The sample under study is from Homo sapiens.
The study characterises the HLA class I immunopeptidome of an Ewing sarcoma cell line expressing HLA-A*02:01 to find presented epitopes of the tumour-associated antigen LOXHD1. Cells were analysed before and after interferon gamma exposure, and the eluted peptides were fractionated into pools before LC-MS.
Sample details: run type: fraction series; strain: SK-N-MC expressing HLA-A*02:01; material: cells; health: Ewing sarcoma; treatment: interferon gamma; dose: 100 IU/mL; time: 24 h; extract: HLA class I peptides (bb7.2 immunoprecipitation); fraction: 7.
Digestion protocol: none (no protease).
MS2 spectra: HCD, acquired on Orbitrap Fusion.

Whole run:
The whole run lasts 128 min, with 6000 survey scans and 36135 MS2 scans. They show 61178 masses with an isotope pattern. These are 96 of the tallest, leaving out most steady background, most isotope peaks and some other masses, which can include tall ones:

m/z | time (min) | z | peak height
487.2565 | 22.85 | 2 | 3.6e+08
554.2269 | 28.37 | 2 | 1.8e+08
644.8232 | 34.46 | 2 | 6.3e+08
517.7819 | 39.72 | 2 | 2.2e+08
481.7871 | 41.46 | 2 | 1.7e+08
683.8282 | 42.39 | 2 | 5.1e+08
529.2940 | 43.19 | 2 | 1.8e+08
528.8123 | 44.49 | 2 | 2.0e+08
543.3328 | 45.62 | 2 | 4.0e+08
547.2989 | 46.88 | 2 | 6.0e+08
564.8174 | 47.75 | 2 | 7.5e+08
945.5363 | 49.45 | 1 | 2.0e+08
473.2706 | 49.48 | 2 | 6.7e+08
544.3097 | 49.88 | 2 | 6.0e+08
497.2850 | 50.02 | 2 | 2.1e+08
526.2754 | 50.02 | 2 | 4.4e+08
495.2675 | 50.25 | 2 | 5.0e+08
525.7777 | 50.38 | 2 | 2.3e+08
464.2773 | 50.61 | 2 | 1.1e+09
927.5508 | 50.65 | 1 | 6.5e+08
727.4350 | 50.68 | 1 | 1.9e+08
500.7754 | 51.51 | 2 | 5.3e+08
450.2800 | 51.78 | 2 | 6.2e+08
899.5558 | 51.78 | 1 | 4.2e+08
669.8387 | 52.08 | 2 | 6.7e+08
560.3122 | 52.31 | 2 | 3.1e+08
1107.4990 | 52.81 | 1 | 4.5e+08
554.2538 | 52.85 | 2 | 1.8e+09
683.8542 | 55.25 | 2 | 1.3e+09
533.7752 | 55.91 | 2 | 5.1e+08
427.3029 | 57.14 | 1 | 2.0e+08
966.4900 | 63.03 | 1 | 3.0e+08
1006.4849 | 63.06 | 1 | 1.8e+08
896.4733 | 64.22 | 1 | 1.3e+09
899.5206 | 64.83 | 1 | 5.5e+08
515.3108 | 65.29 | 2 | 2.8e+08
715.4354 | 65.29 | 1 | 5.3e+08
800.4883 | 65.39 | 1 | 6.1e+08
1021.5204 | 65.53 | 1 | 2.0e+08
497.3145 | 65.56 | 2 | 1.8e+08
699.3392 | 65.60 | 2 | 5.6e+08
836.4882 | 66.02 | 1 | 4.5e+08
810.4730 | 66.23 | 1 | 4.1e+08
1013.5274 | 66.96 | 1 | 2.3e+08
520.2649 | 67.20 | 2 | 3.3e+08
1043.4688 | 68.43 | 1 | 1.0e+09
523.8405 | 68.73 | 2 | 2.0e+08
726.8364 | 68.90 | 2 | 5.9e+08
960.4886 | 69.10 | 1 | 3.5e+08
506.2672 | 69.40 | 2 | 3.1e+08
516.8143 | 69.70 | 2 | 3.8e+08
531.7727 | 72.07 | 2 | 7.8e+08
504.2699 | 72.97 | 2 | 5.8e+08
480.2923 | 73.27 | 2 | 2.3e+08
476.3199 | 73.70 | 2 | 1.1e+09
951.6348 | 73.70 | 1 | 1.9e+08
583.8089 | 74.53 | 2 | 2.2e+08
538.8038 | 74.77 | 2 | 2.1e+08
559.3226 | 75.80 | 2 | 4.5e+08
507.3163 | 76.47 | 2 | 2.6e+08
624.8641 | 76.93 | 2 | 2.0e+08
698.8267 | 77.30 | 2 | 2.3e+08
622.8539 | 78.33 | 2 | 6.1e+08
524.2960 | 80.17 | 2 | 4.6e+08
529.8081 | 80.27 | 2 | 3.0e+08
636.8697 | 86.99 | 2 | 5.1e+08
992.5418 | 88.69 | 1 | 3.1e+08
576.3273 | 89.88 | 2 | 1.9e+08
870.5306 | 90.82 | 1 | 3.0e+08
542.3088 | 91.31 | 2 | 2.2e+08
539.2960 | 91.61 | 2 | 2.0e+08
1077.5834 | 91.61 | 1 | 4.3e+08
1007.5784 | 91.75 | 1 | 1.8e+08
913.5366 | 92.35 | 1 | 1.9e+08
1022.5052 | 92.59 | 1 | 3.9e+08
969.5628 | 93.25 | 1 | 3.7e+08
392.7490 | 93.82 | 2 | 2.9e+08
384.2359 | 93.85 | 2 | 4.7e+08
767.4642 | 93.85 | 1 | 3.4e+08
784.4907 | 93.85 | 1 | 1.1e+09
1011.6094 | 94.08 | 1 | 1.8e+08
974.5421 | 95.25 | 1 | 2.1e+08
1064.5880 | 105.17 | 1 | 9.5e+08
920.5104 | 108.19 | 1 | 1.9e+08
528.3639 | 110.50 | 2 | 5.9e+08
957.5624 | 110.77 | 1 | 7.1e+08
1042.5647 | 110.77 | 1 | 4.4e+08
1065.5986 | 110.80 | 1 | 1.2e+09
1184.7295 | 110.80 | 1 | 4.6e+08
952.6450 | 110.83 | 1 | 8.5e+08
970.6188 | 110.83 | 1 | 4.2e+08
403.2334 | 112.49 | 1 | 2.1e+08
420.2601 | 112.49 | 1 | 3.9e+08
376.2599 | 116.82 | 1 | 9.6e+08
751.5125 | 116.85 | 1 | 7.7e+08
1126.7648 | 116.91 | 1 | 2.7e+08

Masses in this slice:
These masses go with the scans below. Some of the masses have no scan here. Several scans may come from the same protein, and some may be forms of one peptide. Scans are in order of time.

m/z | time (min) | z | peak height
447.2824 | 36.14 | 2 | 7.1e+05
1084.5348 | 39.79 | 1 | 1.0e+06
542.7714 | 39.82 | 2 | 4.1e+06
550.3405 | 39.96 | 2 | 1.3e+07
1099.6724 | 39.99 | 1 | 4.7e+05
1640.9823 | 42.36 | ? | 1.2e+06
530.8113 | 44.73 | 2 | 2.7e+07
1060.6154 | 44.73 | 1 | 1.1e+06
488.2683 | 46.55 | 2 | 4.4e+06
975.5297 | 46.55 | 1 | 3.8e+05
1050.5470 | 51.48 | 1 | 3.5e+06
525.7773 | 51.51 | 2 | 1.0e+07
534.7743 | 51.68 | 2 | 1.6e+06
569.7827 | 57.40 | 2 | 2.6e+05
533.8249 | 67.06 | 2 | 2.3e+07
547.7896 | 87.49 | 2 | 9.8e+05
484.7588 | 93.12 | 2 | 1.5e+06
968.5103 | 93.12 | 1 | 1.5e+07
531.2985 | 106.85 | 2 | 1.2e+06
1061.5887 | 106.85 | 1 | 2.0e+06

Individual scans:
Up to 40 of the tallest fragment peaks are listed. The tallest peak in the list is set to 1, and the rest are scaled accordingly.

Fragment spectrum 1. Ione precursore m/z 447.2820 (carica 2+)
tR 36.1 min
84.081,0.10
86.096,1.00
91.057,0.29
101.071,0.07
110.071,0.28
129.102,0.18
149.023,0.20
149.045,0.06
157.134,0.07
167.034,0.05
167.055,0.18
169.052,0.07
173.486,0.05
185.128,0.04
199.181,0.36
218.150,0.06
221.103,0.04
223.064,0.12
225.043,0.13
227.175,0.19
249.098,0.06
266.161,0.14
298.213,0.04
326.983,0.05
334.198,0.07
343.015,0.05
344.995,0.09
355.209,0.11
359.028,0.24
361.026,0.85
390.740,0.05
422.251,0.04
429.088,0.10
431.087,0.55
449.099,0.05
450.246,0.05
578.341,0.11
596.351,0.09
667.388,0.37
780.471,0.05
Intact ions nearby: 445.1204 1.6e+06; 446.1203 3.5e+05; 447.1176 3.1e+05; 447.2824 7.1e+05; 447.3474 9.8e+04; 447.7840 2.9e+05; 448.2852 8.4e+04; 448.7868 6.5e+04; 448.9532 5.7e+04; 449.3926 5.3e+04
Suggested sequence: LLALQHKA
Est. probability: 0.98
Protein: Pericentriolar material 1 protein (PCM1, Q15154)
Ions assigned:
ion	m/z
y2	218.15
y3	355.21
y5	596.35
y6	667.39
y6 2+	334.20
y7	780.47
y7 2+	390.74
b2	227.18
b3	298.21
a2	199.18
int ALQH	450.25
imm K-NH3	84.08
imm L/I	86.10
imm Q	101.07
imm H	110.07

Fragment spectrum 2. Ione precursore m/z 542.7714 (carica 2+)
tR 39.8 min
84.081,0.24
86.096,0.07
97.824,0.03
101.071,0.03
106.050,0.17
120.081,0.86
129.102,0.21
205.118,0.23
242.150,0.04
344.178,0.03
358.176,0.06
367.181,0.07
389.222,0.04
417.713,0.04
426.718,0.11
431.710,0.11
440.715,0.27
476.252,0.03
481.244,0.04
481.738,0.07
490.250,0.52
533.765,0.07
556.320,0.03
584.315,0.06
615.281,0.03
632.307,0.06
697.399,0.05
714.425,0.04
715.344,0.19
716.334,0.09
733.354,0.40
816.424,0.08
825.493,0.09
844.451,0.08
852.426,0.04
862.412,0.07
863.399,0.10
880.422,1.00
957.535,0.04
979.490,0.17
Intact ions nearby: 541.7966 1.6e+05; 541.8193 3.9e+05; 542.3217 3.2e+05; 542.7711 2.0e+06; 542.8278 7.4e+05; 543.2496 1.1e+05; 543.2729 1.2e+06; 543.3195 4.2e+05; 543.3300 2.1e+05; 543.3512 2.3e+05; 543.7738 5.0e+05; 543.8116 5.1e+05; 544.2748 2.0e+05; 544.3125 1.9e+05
Suggested sequence: KLM[Oxidation]ENTFVS
Est. probability: 0.99
Protein: DNA replication ATP-dependent helicase/nuclease DNA2 (DNA2, P51530)
Ions assigned:
ion	m/z
y1	106.05
y2	205.12
b3	389.22
b5	632.31
b6	733.35
b6 2+	367.18
b7	880.42
b7 2+	440.72
b8	979.49
b8 2+	490.25
b5-NH3	615.28
b6-H2O	715.34
b6-NH3	716.33
b6-H2O 2+	358.18
b7-CH4SO	816.42
b7-H2O	862.41
b7-NH3	863.40
b7-H2O 2+	431.71
b8-H2O 2+	481.24
b8-NH3 2+	481.74
a7	852.43
parent-H2O 2+	533.77
imm K-NH3	84.08
imm L/I	86.10
imm F	120.08

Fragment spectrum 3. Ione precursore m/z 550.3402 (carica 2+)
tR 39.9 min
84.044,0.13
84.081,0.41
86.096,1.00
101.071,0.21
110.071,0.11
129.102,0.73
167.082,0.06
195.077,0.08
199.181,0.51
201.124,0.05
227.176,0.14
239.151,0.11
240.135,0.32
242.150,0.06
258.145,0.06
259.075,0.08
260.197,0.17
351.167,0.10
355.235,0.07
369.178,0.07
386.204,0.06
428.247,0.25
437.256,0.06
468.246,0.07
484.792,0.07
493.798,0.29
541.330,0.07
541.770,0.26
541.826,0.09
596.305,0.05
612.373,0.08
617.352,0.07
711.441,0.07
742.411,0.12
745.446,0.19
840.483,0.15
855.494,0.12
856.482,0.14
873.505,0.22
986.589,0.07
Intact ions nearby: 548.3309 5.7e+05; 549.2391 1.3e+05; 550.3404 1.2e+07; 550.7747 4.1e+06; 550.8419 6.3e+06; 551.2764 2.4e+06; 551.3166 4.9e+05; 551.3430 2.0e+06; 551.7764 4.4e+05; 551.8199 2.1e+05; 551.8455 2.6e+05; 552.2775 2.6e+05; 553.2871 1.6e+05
Suggested sequence: LLQKEVEKL
Est. probability: 0.99
Protein: Shugoshin 2 (SGO2, Q562F6)
Ions assigned:
ion	m/z
y2	260.20
y5	617.35
y6	745.45
y7	873.51
y7 2+	437.26
y8	986.59
y8 2+	493.80
b2	227.18
b3	355.24
b5	612.37
b6	711.44
b7	840.48
b8 2+	484.79
y7-H2O	855.49
y7-NH3	856.48
y7-H2O 2+	428.25
a2	199.18
parent-H2O 2+	541.33
parent-NH3 2+	541.83
int KE-H2O	240.14
int LQ	242.15
int KE	258.15
int QKE	386.20
imm E-H2O	84.04
imm K-NH3	84.08
imm L/I	86.10
imm Q	101.07

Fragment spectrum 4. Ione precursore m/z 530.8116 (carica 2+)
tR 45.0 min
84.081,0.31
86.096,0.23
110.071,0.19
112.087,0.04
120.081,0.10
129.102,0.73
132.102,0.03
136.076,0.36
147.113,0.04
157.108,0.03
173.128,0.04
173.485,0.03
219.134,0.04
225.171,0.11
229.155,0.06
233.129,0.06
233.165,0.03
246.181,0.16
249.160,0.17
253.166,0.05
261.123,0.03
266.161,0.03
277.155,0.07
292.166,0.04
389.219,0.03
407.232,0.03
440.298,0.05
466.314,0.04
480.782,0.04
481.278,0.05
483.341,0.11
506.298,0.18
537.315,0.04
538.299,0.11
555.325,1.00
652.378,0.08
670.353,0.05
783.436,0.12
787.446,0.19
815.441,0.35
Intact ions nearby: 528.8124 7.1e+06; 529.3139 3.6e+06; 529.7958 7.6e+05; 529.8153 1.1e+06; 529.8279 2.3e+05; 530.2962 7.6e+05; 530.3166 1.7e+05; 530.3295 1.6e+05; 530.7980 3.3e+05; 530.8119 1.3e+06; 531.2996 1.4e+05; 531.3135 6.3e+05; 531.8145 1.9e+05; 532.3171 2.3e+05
Suggested sequence: RIIGDPYKV
Est. probability: 0.99
Protein: Far upstream element-binding protein 2 (KHSRP, Q92945)
Ions assigned:
ion	m/z
y2	246.18
y4	506.30
b4	440.30
b5	555.33
b6	652.38
b7	815.44
y2-NH3	229.16
b2-NH3	253.17
b5-H2O	537.32
b5-NH3	538.30
a7	787.45
int PY-CO	233.13
int PY	261.12
int YK	292.17
int PYK	389.22
imm K-NH3	84.08
imm L/I	86.10
imm R-NH3	112.09
imm Y	136.08

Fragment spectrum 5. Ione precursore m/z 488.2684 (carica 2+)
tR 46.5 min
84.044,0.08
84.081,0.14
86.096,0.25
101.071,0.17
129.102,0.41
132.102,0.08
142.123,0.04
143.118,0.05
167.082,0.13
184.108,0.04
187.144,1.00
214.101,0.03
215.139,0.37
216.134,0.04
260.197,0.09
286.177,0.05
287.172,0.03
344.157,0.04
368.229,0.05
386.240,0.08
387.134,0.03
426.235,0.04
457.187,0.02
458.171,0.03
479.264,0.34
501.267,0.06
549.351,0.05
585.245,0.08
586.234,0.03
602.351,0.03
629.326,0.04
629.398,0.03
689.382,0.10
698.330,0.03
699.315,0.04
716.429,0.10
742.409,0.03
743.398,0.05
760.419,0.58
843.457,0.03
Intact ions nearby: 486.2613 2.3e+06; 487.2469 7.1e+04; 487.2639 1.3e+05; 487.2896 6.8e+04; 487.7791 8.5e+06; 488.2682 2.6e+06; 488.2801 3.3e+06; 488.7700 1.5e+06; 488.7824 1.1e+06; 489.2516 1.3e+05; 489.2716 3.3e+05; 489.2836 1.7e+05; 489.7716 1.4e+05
Suggested sequence: QMSGAQIKI
Est. probability: 0.99
Protein: Poly(rC)-binding protein 2 (PCBP2, Q15366) (or a close relative)
Ions assigned:
ion	m/z
y1	132.10
y2	260.20
y6	629.40
y7	716.43
b4-NH3	387.13
b5-H2O	457.19
b5-NH3	458.17
b6-H2O	585.25
b6-NH3	586.23
b7-H2O	698.33
b7-NH3	699.32
a1	101.07
parent-H2O 2+	479.26
int SGAQ	344.16
imm Q-NH3	84.04
imm K-NH3	84.08
imm L/I	86.10
Likely interfering peptide: TLASKVDQL/2 at m/z 487.78, with b2 215.14, b3 286.18, y5 602.35, y6 689.38, y7 760.42, b8 843.46

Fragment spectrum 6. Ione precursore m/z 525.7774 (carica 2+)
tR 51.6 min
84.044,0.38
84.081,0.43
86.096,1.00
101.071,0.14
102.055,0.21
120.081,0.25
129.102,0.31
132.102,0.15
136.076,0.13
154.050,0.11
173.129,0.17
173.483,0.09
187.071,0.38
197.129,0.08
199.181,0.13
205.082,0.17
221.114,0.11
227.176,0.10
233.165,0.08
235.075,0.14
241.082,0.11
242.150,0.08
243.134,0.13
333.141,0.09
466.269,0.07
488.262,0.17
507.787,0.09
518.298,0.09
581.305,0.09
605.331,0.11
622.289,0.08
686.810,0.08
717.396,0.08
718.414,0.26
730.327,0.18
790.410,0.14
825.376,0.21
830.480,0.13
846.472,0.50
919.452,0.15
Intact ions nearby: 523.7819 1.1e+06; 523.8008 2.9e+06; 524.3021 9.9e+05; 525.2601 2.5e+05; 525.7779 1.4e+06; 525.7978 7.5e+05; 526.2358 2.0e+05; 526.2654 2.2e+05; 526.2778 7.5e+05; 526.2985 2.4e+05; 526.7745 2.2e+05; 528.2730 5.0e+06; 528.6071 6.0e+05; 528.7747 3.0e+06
Suggested sequence: KLFESIQEG
Est. probability: 0.99
Protein: MAP kinase-interacting serine/threonine-protein kinase 1 (MKNK1, Q9BUB5)
Ions assigned:
ion	m/z
y2	205.08
y3	333.14
b4	518.30
b5	605.33
b6	718.41
b7	846.47
b8 2+	488.26
y2-H2O	187.07
int IQ	242.15
imm E-H2O	84.04
imm K-NH3	84.08
imm L/I	86.10
imm Q	101.07
imm E	102.06
imm F	120.08

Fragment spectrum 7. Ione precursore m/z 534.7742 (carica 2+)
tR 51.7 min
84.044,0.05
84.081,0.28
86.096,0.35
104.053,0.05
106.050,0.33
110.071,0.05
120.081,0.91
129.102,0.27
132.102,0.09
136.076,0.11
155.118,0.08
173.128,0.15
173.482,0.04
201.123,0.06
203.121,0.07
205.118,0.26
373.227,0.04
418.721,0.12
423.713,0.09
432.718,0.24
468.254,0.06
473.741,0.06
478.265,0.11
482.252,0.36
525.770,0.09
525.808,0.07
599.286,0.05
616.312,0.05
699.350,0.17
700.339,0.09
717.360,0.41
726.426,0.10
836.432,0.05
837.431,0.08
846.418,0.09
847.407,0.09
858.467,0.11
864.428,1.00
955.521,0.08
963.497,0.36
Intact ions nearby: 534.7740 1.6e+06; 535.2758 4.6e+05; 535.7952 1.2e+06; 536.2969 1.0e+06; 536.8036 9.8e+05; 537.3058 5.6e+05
Compared with scan 2, the neutral mass is about 15.99 Da lighter. The peaks in common include scan 2's y1 and y2. Shifted by that mass, divided by the ion's charge: scan 2's b3 to 373.23, b5 to 616.31, b6 to 717.36, b7 to 864.43, b7 2+ to 432.72.
Suggested sequence: KLMENTFVS
Est. probability: 0.99
Protein: DNA replication ATP-dependent helicase/nuclease DNA2 (DNA2, P51530)
Ions assigned:
ion	m/z
y1	106.05
y2	205.12
b3	373.23
b5	616.31
b6	717.36
b7	864.43
b7 2+	432.72
b8	963.50
b8 2+	482.25
b5-NH3	599.29
b6-H2O	699.35
b6-NH3	700.34
b7-H2O	846.42
b7-NH3	847.41
b7-H2O 2+	423.71
b8-NH3 2+	473.74
a7	836.43
parent-H2O 2+	525.77
imm E-H2O	84.04
imm K-NH3	84.08
imm L/I	86.10
imm M	104.05
imm F	120.08

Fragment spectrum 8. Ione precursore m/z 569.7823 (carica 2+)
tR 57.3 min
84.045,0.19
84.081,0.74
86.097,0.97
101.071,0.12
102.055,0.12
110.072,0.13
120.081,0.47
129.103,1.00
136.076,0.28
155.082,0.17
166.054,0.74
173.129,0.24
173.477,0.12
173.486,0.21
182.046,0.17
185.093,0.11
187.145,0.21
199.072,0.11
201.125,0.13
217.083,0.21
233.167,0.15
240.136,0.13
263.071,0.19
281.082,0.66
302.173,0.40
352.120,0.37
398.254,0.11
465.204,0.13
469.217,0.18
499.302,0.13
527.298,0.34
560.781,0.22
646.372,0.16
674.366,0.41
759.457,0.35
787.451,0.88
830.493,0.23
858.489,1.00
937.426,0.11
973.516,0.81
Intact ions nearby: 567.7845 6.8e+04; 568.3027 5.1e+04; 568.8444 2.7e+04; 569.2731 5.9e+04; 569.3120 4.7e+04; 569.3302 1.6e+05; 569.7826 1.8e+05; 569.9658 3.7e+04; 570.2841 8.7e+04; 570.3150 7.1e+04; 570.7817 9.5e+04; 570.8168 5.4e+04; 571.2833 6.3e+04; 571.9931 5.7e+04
Suggested sequence: RLQEFLADM[Oxidation]
Est. probability: 0.99
Protein: Cell division control protein 45 homolog (CDC45, O75419)
Ions assigned:
ion	m/z
y1	166.05
y2	281.08
y3	352.12
y4	465.20
b3	398.25
b4	527.30
b5	674.37
b6	787.45
b7	858.49
b8	973.52
y2-CH4SO	217.08
y2-H2O	263.07
a4	499.30
a5	646.37
a6	759.46
a7	830.49
parent-H2O 2+	560.78
imm E-H2O	84.05
imm L/I	86.10
imm Q	101.07
imm E	102.06
imm F	120.08

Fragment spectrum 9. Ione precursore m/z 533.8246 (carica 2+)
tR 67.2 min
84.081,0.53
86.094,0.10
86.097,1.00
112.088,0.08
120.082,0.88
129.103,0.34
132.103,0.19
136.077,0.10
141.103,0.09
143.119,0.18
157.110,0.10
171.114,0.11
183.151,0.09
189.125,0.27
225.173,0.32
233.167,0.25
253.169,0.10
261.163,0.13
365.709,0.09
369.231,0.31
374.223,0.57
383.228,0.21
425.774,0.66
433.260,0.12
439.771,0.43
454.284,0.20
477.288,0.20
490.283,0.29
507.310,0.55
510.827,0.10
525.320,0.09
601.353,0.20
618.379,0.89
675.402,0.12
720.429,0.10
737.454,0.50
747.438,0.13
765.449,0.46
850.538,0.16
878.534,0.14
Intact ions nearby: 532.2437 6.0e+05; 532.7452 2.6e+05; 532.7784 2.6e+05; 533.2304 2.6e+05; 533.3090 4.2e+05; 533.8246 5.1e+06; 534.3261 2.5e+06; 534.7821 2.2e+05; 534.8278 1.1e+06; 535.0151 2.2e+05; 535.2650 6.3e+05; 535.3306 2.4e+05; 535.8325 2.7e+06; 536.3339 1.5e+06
Suggested sequence: RIYGKFLGL
Est. probability: 0.99
Protein: Serine/threonine-protein phosphatase 2A 56 kDa regulatory subunit delta isoform (PPP2R5D, Q14738) (or a close relative)
Ions assigned:
ion	m/z
y1	132.10
y2	189.13
b3	433.26
b4	490.28
b5	618.38
b6	765.45
b6 2+	383.23
b7	878.53
b7 2+	439.77
y2-H2O	171.11
b2-NH3	253.17
b5-NH3	601.35
b6-H2O	747.44
b6-H2O 2+	374.22
a6	737.45
a7	850.54
parent-NH3 2+	525.32
int FL-CO	233.17
int FL	261.16
imm K-NH3	84.08
imm L/I	86.10
imm R-NH3	112.09
imm F	120.08
imm Y	136.08

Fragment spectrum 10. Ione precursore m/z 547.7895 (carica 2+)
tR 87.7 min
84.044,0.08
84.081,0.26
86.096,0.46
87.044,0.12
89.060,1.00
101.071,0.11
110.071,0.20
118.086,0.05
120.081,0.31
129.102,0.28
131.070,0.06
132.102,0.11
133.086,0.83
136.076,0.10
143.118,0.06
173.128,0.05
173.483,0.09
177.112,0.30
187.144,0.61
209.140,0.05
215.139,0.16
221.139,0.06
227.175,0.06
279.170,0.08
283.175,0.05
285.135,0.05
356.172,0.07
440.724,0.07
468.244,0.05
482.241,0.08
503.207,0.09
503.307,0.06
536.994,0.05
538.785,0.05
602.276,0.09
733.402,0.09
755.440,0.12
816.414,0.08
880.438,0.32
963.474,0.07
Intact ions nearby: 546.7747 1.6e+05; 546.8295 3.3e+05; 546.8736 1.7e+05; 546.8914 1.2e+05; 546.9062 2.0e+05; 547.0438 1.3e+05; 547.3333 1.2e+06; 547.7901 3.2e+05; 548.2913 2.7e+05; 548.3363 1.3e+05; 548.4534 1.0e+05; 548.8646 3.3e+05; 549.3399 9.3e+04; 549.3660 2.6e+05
Suggested sequence: TLM[Oxidation]AFHVFL
Est. probability: 0.99
Protein: Folylpolyglutamate synthase, mitochondrial (FPGS, Q05932)
Ions assigned:
ion	m/z
y1	132.10
y2	279.17
y6	733.40
y7	880.44
y7 2+	440.72
b2	215.14
b7	816.41
b8	963.47
b8 2+	482.24
a2	187.14
parent-H2O 2+	538.79
int AFH	356.17
int M[Oxidation]AFH	503.21
imm L/I	86.10
imm H	110.07
imm F	120.08

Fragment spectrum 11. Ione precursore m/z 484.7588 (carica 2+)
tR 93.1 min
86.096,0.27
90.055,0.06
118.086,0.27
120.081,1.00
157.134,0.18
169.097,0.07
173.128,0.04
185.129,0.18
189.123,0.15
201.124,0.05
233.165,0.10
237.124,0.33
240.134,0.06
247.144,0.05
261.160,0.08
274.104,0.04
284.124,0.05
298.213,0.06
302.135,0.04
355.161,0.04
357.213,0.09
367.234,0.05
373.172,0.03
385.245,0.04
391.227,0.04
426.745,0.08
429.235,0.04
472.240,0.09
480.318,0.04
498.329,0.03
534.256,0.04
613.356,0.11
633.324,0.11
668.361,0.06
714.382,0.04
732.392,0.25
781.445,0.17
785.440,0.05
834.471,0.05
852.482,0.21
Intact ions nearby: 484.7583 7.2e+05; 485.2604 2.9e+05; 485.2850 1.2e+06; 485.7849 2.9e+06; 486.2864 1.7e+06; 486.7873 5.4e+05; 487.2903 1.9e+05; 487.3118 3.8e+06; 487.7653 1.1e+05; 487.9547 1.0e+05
Suggested sequence: FLASDVVFA
Est. probability: 0.95
Other candidates: FLDKEVFA - 0.05
Another sequence also explains some of the peaks.
Protein: Cell division control protein 45 homolog (CDC45, O75419)
Ions assigned for the leading candidate:
ion	m/z
y1	90.06
y2	237.12
b2	261.16
b5	534.26
b6	633.32
b7	732.39
b7-H2O	714.38
a2	233.17
int VF	247.14
int ASD	274.10
int SDV-H2O	284.12
int SDV	302.14
int ASDV	373.17
imm L/I	86.10
imm F	120.08
Likely interfering peptide: ALLSLDPAAV/2 at m/z 485.28, with y1 118.09, b2 185.13, y2 189.12, b3 298.21, y4 357.21, b4 385.25, y5 472.24, b5 498.33, b6 613.36, b8 781.45, y8 785.44, b9 852.48

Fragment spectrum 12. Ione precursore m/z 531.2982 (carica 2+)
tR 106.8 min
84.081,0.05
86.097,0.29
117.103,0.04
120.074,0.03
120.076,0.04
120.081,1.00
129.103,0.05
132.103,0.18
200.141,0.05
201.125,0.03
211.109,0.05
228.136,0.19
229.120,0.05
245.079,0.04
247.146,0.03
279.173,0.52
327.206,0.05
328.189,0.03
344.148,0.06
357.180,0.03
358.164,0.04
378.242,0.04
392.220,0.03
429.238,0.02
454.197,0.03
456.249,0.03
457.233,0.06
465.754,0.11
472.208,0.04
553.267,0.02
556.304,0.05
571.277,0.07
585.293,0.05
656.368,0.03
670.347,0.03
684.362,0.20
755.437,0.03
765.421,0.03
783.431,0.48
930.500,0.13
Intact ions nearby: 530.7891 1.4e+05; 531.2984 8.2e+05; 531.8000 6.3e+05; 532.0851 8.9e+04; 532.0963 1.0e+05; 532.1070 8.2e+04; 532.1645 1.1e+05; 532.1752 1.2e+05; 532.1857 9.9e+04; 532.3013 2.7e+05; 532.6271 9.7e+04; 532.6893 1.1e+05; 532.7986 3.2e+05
Suggested sequence: VQVEDIVFL
Est. probability: 0.99
Protein: Transcription initiation factor TFIID subunit 13 (TAF13, Q15543)
Ions assigned:
ion	m/z
y1	132.10
y2	279.17
y3	378.24
b2	228.14
b3	327.21
b4	456.25
b5	571.28
b6	684.36
b7	783.43
b8	930.50
b2-NH3	211.11
b5-H2O	553.27
b7-H2O	765.42
a2	200.14
a6	656.37
a7	755.44
int VE-CO	201.13
int VE	229.12
int ED	245.08
int VF	247.15
int DIV	328.19
int VED	344.15
int QVE	357.18
int EDI	358.16
int VEDI	457.23
int QVED	472.21
imm L/I	86.10
imm F	120.08

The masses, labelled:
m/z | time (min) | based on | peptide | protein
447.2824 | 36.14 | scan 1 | LLALQHKA | PCM1
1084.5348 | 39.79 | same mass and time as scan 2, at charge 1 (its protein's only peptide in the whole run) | KLM[Oxidation]ENTFVS | DNA2 (rests on one peptide)
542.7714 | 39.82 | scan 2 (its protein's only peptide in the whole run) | KLM[Oxidation]ENTFVS | DNA2 (rests on one peptide)
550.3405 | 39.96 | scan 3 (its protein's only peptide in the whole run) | LLQKEVEKL | SGO2 (rests on one peptide)
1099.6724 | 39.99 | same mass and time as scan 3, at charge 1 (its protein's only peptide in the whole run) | LLQKEVEKL | SGO2 (rests on one peptide)
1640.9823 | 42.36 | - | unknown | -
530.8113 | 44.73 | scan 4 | RIIGDPYKV | KHSRP
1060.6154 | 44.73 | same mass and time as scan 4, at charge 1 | RIIGDPYKV | KHSRP
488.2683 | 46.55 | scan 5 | QMSGAQIKI | PCBP2 (or a close relative)
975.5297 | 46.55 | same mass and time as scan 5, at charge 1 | QMSGAQIKI | PCBP2 (or a close relative)
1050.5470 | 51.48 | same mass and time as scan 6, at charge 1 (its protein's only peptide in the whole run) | KLFESIQEG | MKNK1 (rests on one peptide)
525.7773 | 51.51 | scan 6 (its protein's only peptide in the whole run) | KLFESIQEG | MKNK1 (rests on one peptide)
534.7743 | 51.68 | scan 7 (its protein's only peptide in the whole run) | KLMENTFVS | DNA2 (rests on one peptide)
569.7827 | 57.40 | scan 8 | RLQEFLADM[Oxidation] | CDC45
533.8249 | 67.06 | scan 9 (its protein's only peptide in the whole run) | RIYGKFLGL | PPP2R5D (or a close relative) (rests on one peptide)
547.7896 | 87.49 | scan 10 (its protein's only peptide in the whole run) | TLM[Oxidation]AFHVFL | FPGS (rests on one peptide)
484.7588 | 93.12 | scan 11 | FLASDVVFA | CDC45
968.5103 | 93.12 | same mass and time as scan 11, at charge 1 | FLASDVVFA | CDC45
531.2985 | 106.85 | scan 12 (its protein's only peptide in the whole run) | VQVEDIVFL | TAF13 (rests on one peptide)
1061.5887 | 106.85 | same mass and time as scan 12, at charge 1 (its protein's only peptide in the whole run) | VQVEDIVFL | TAF13 (rests on one peptide)

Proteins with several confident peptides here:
- Scans 8 and 11: 2 peptides of Cell division control protein 45 homolog (CDC45, O75419). These scans cover residues 310-318 and 371-379 of its 566 residues.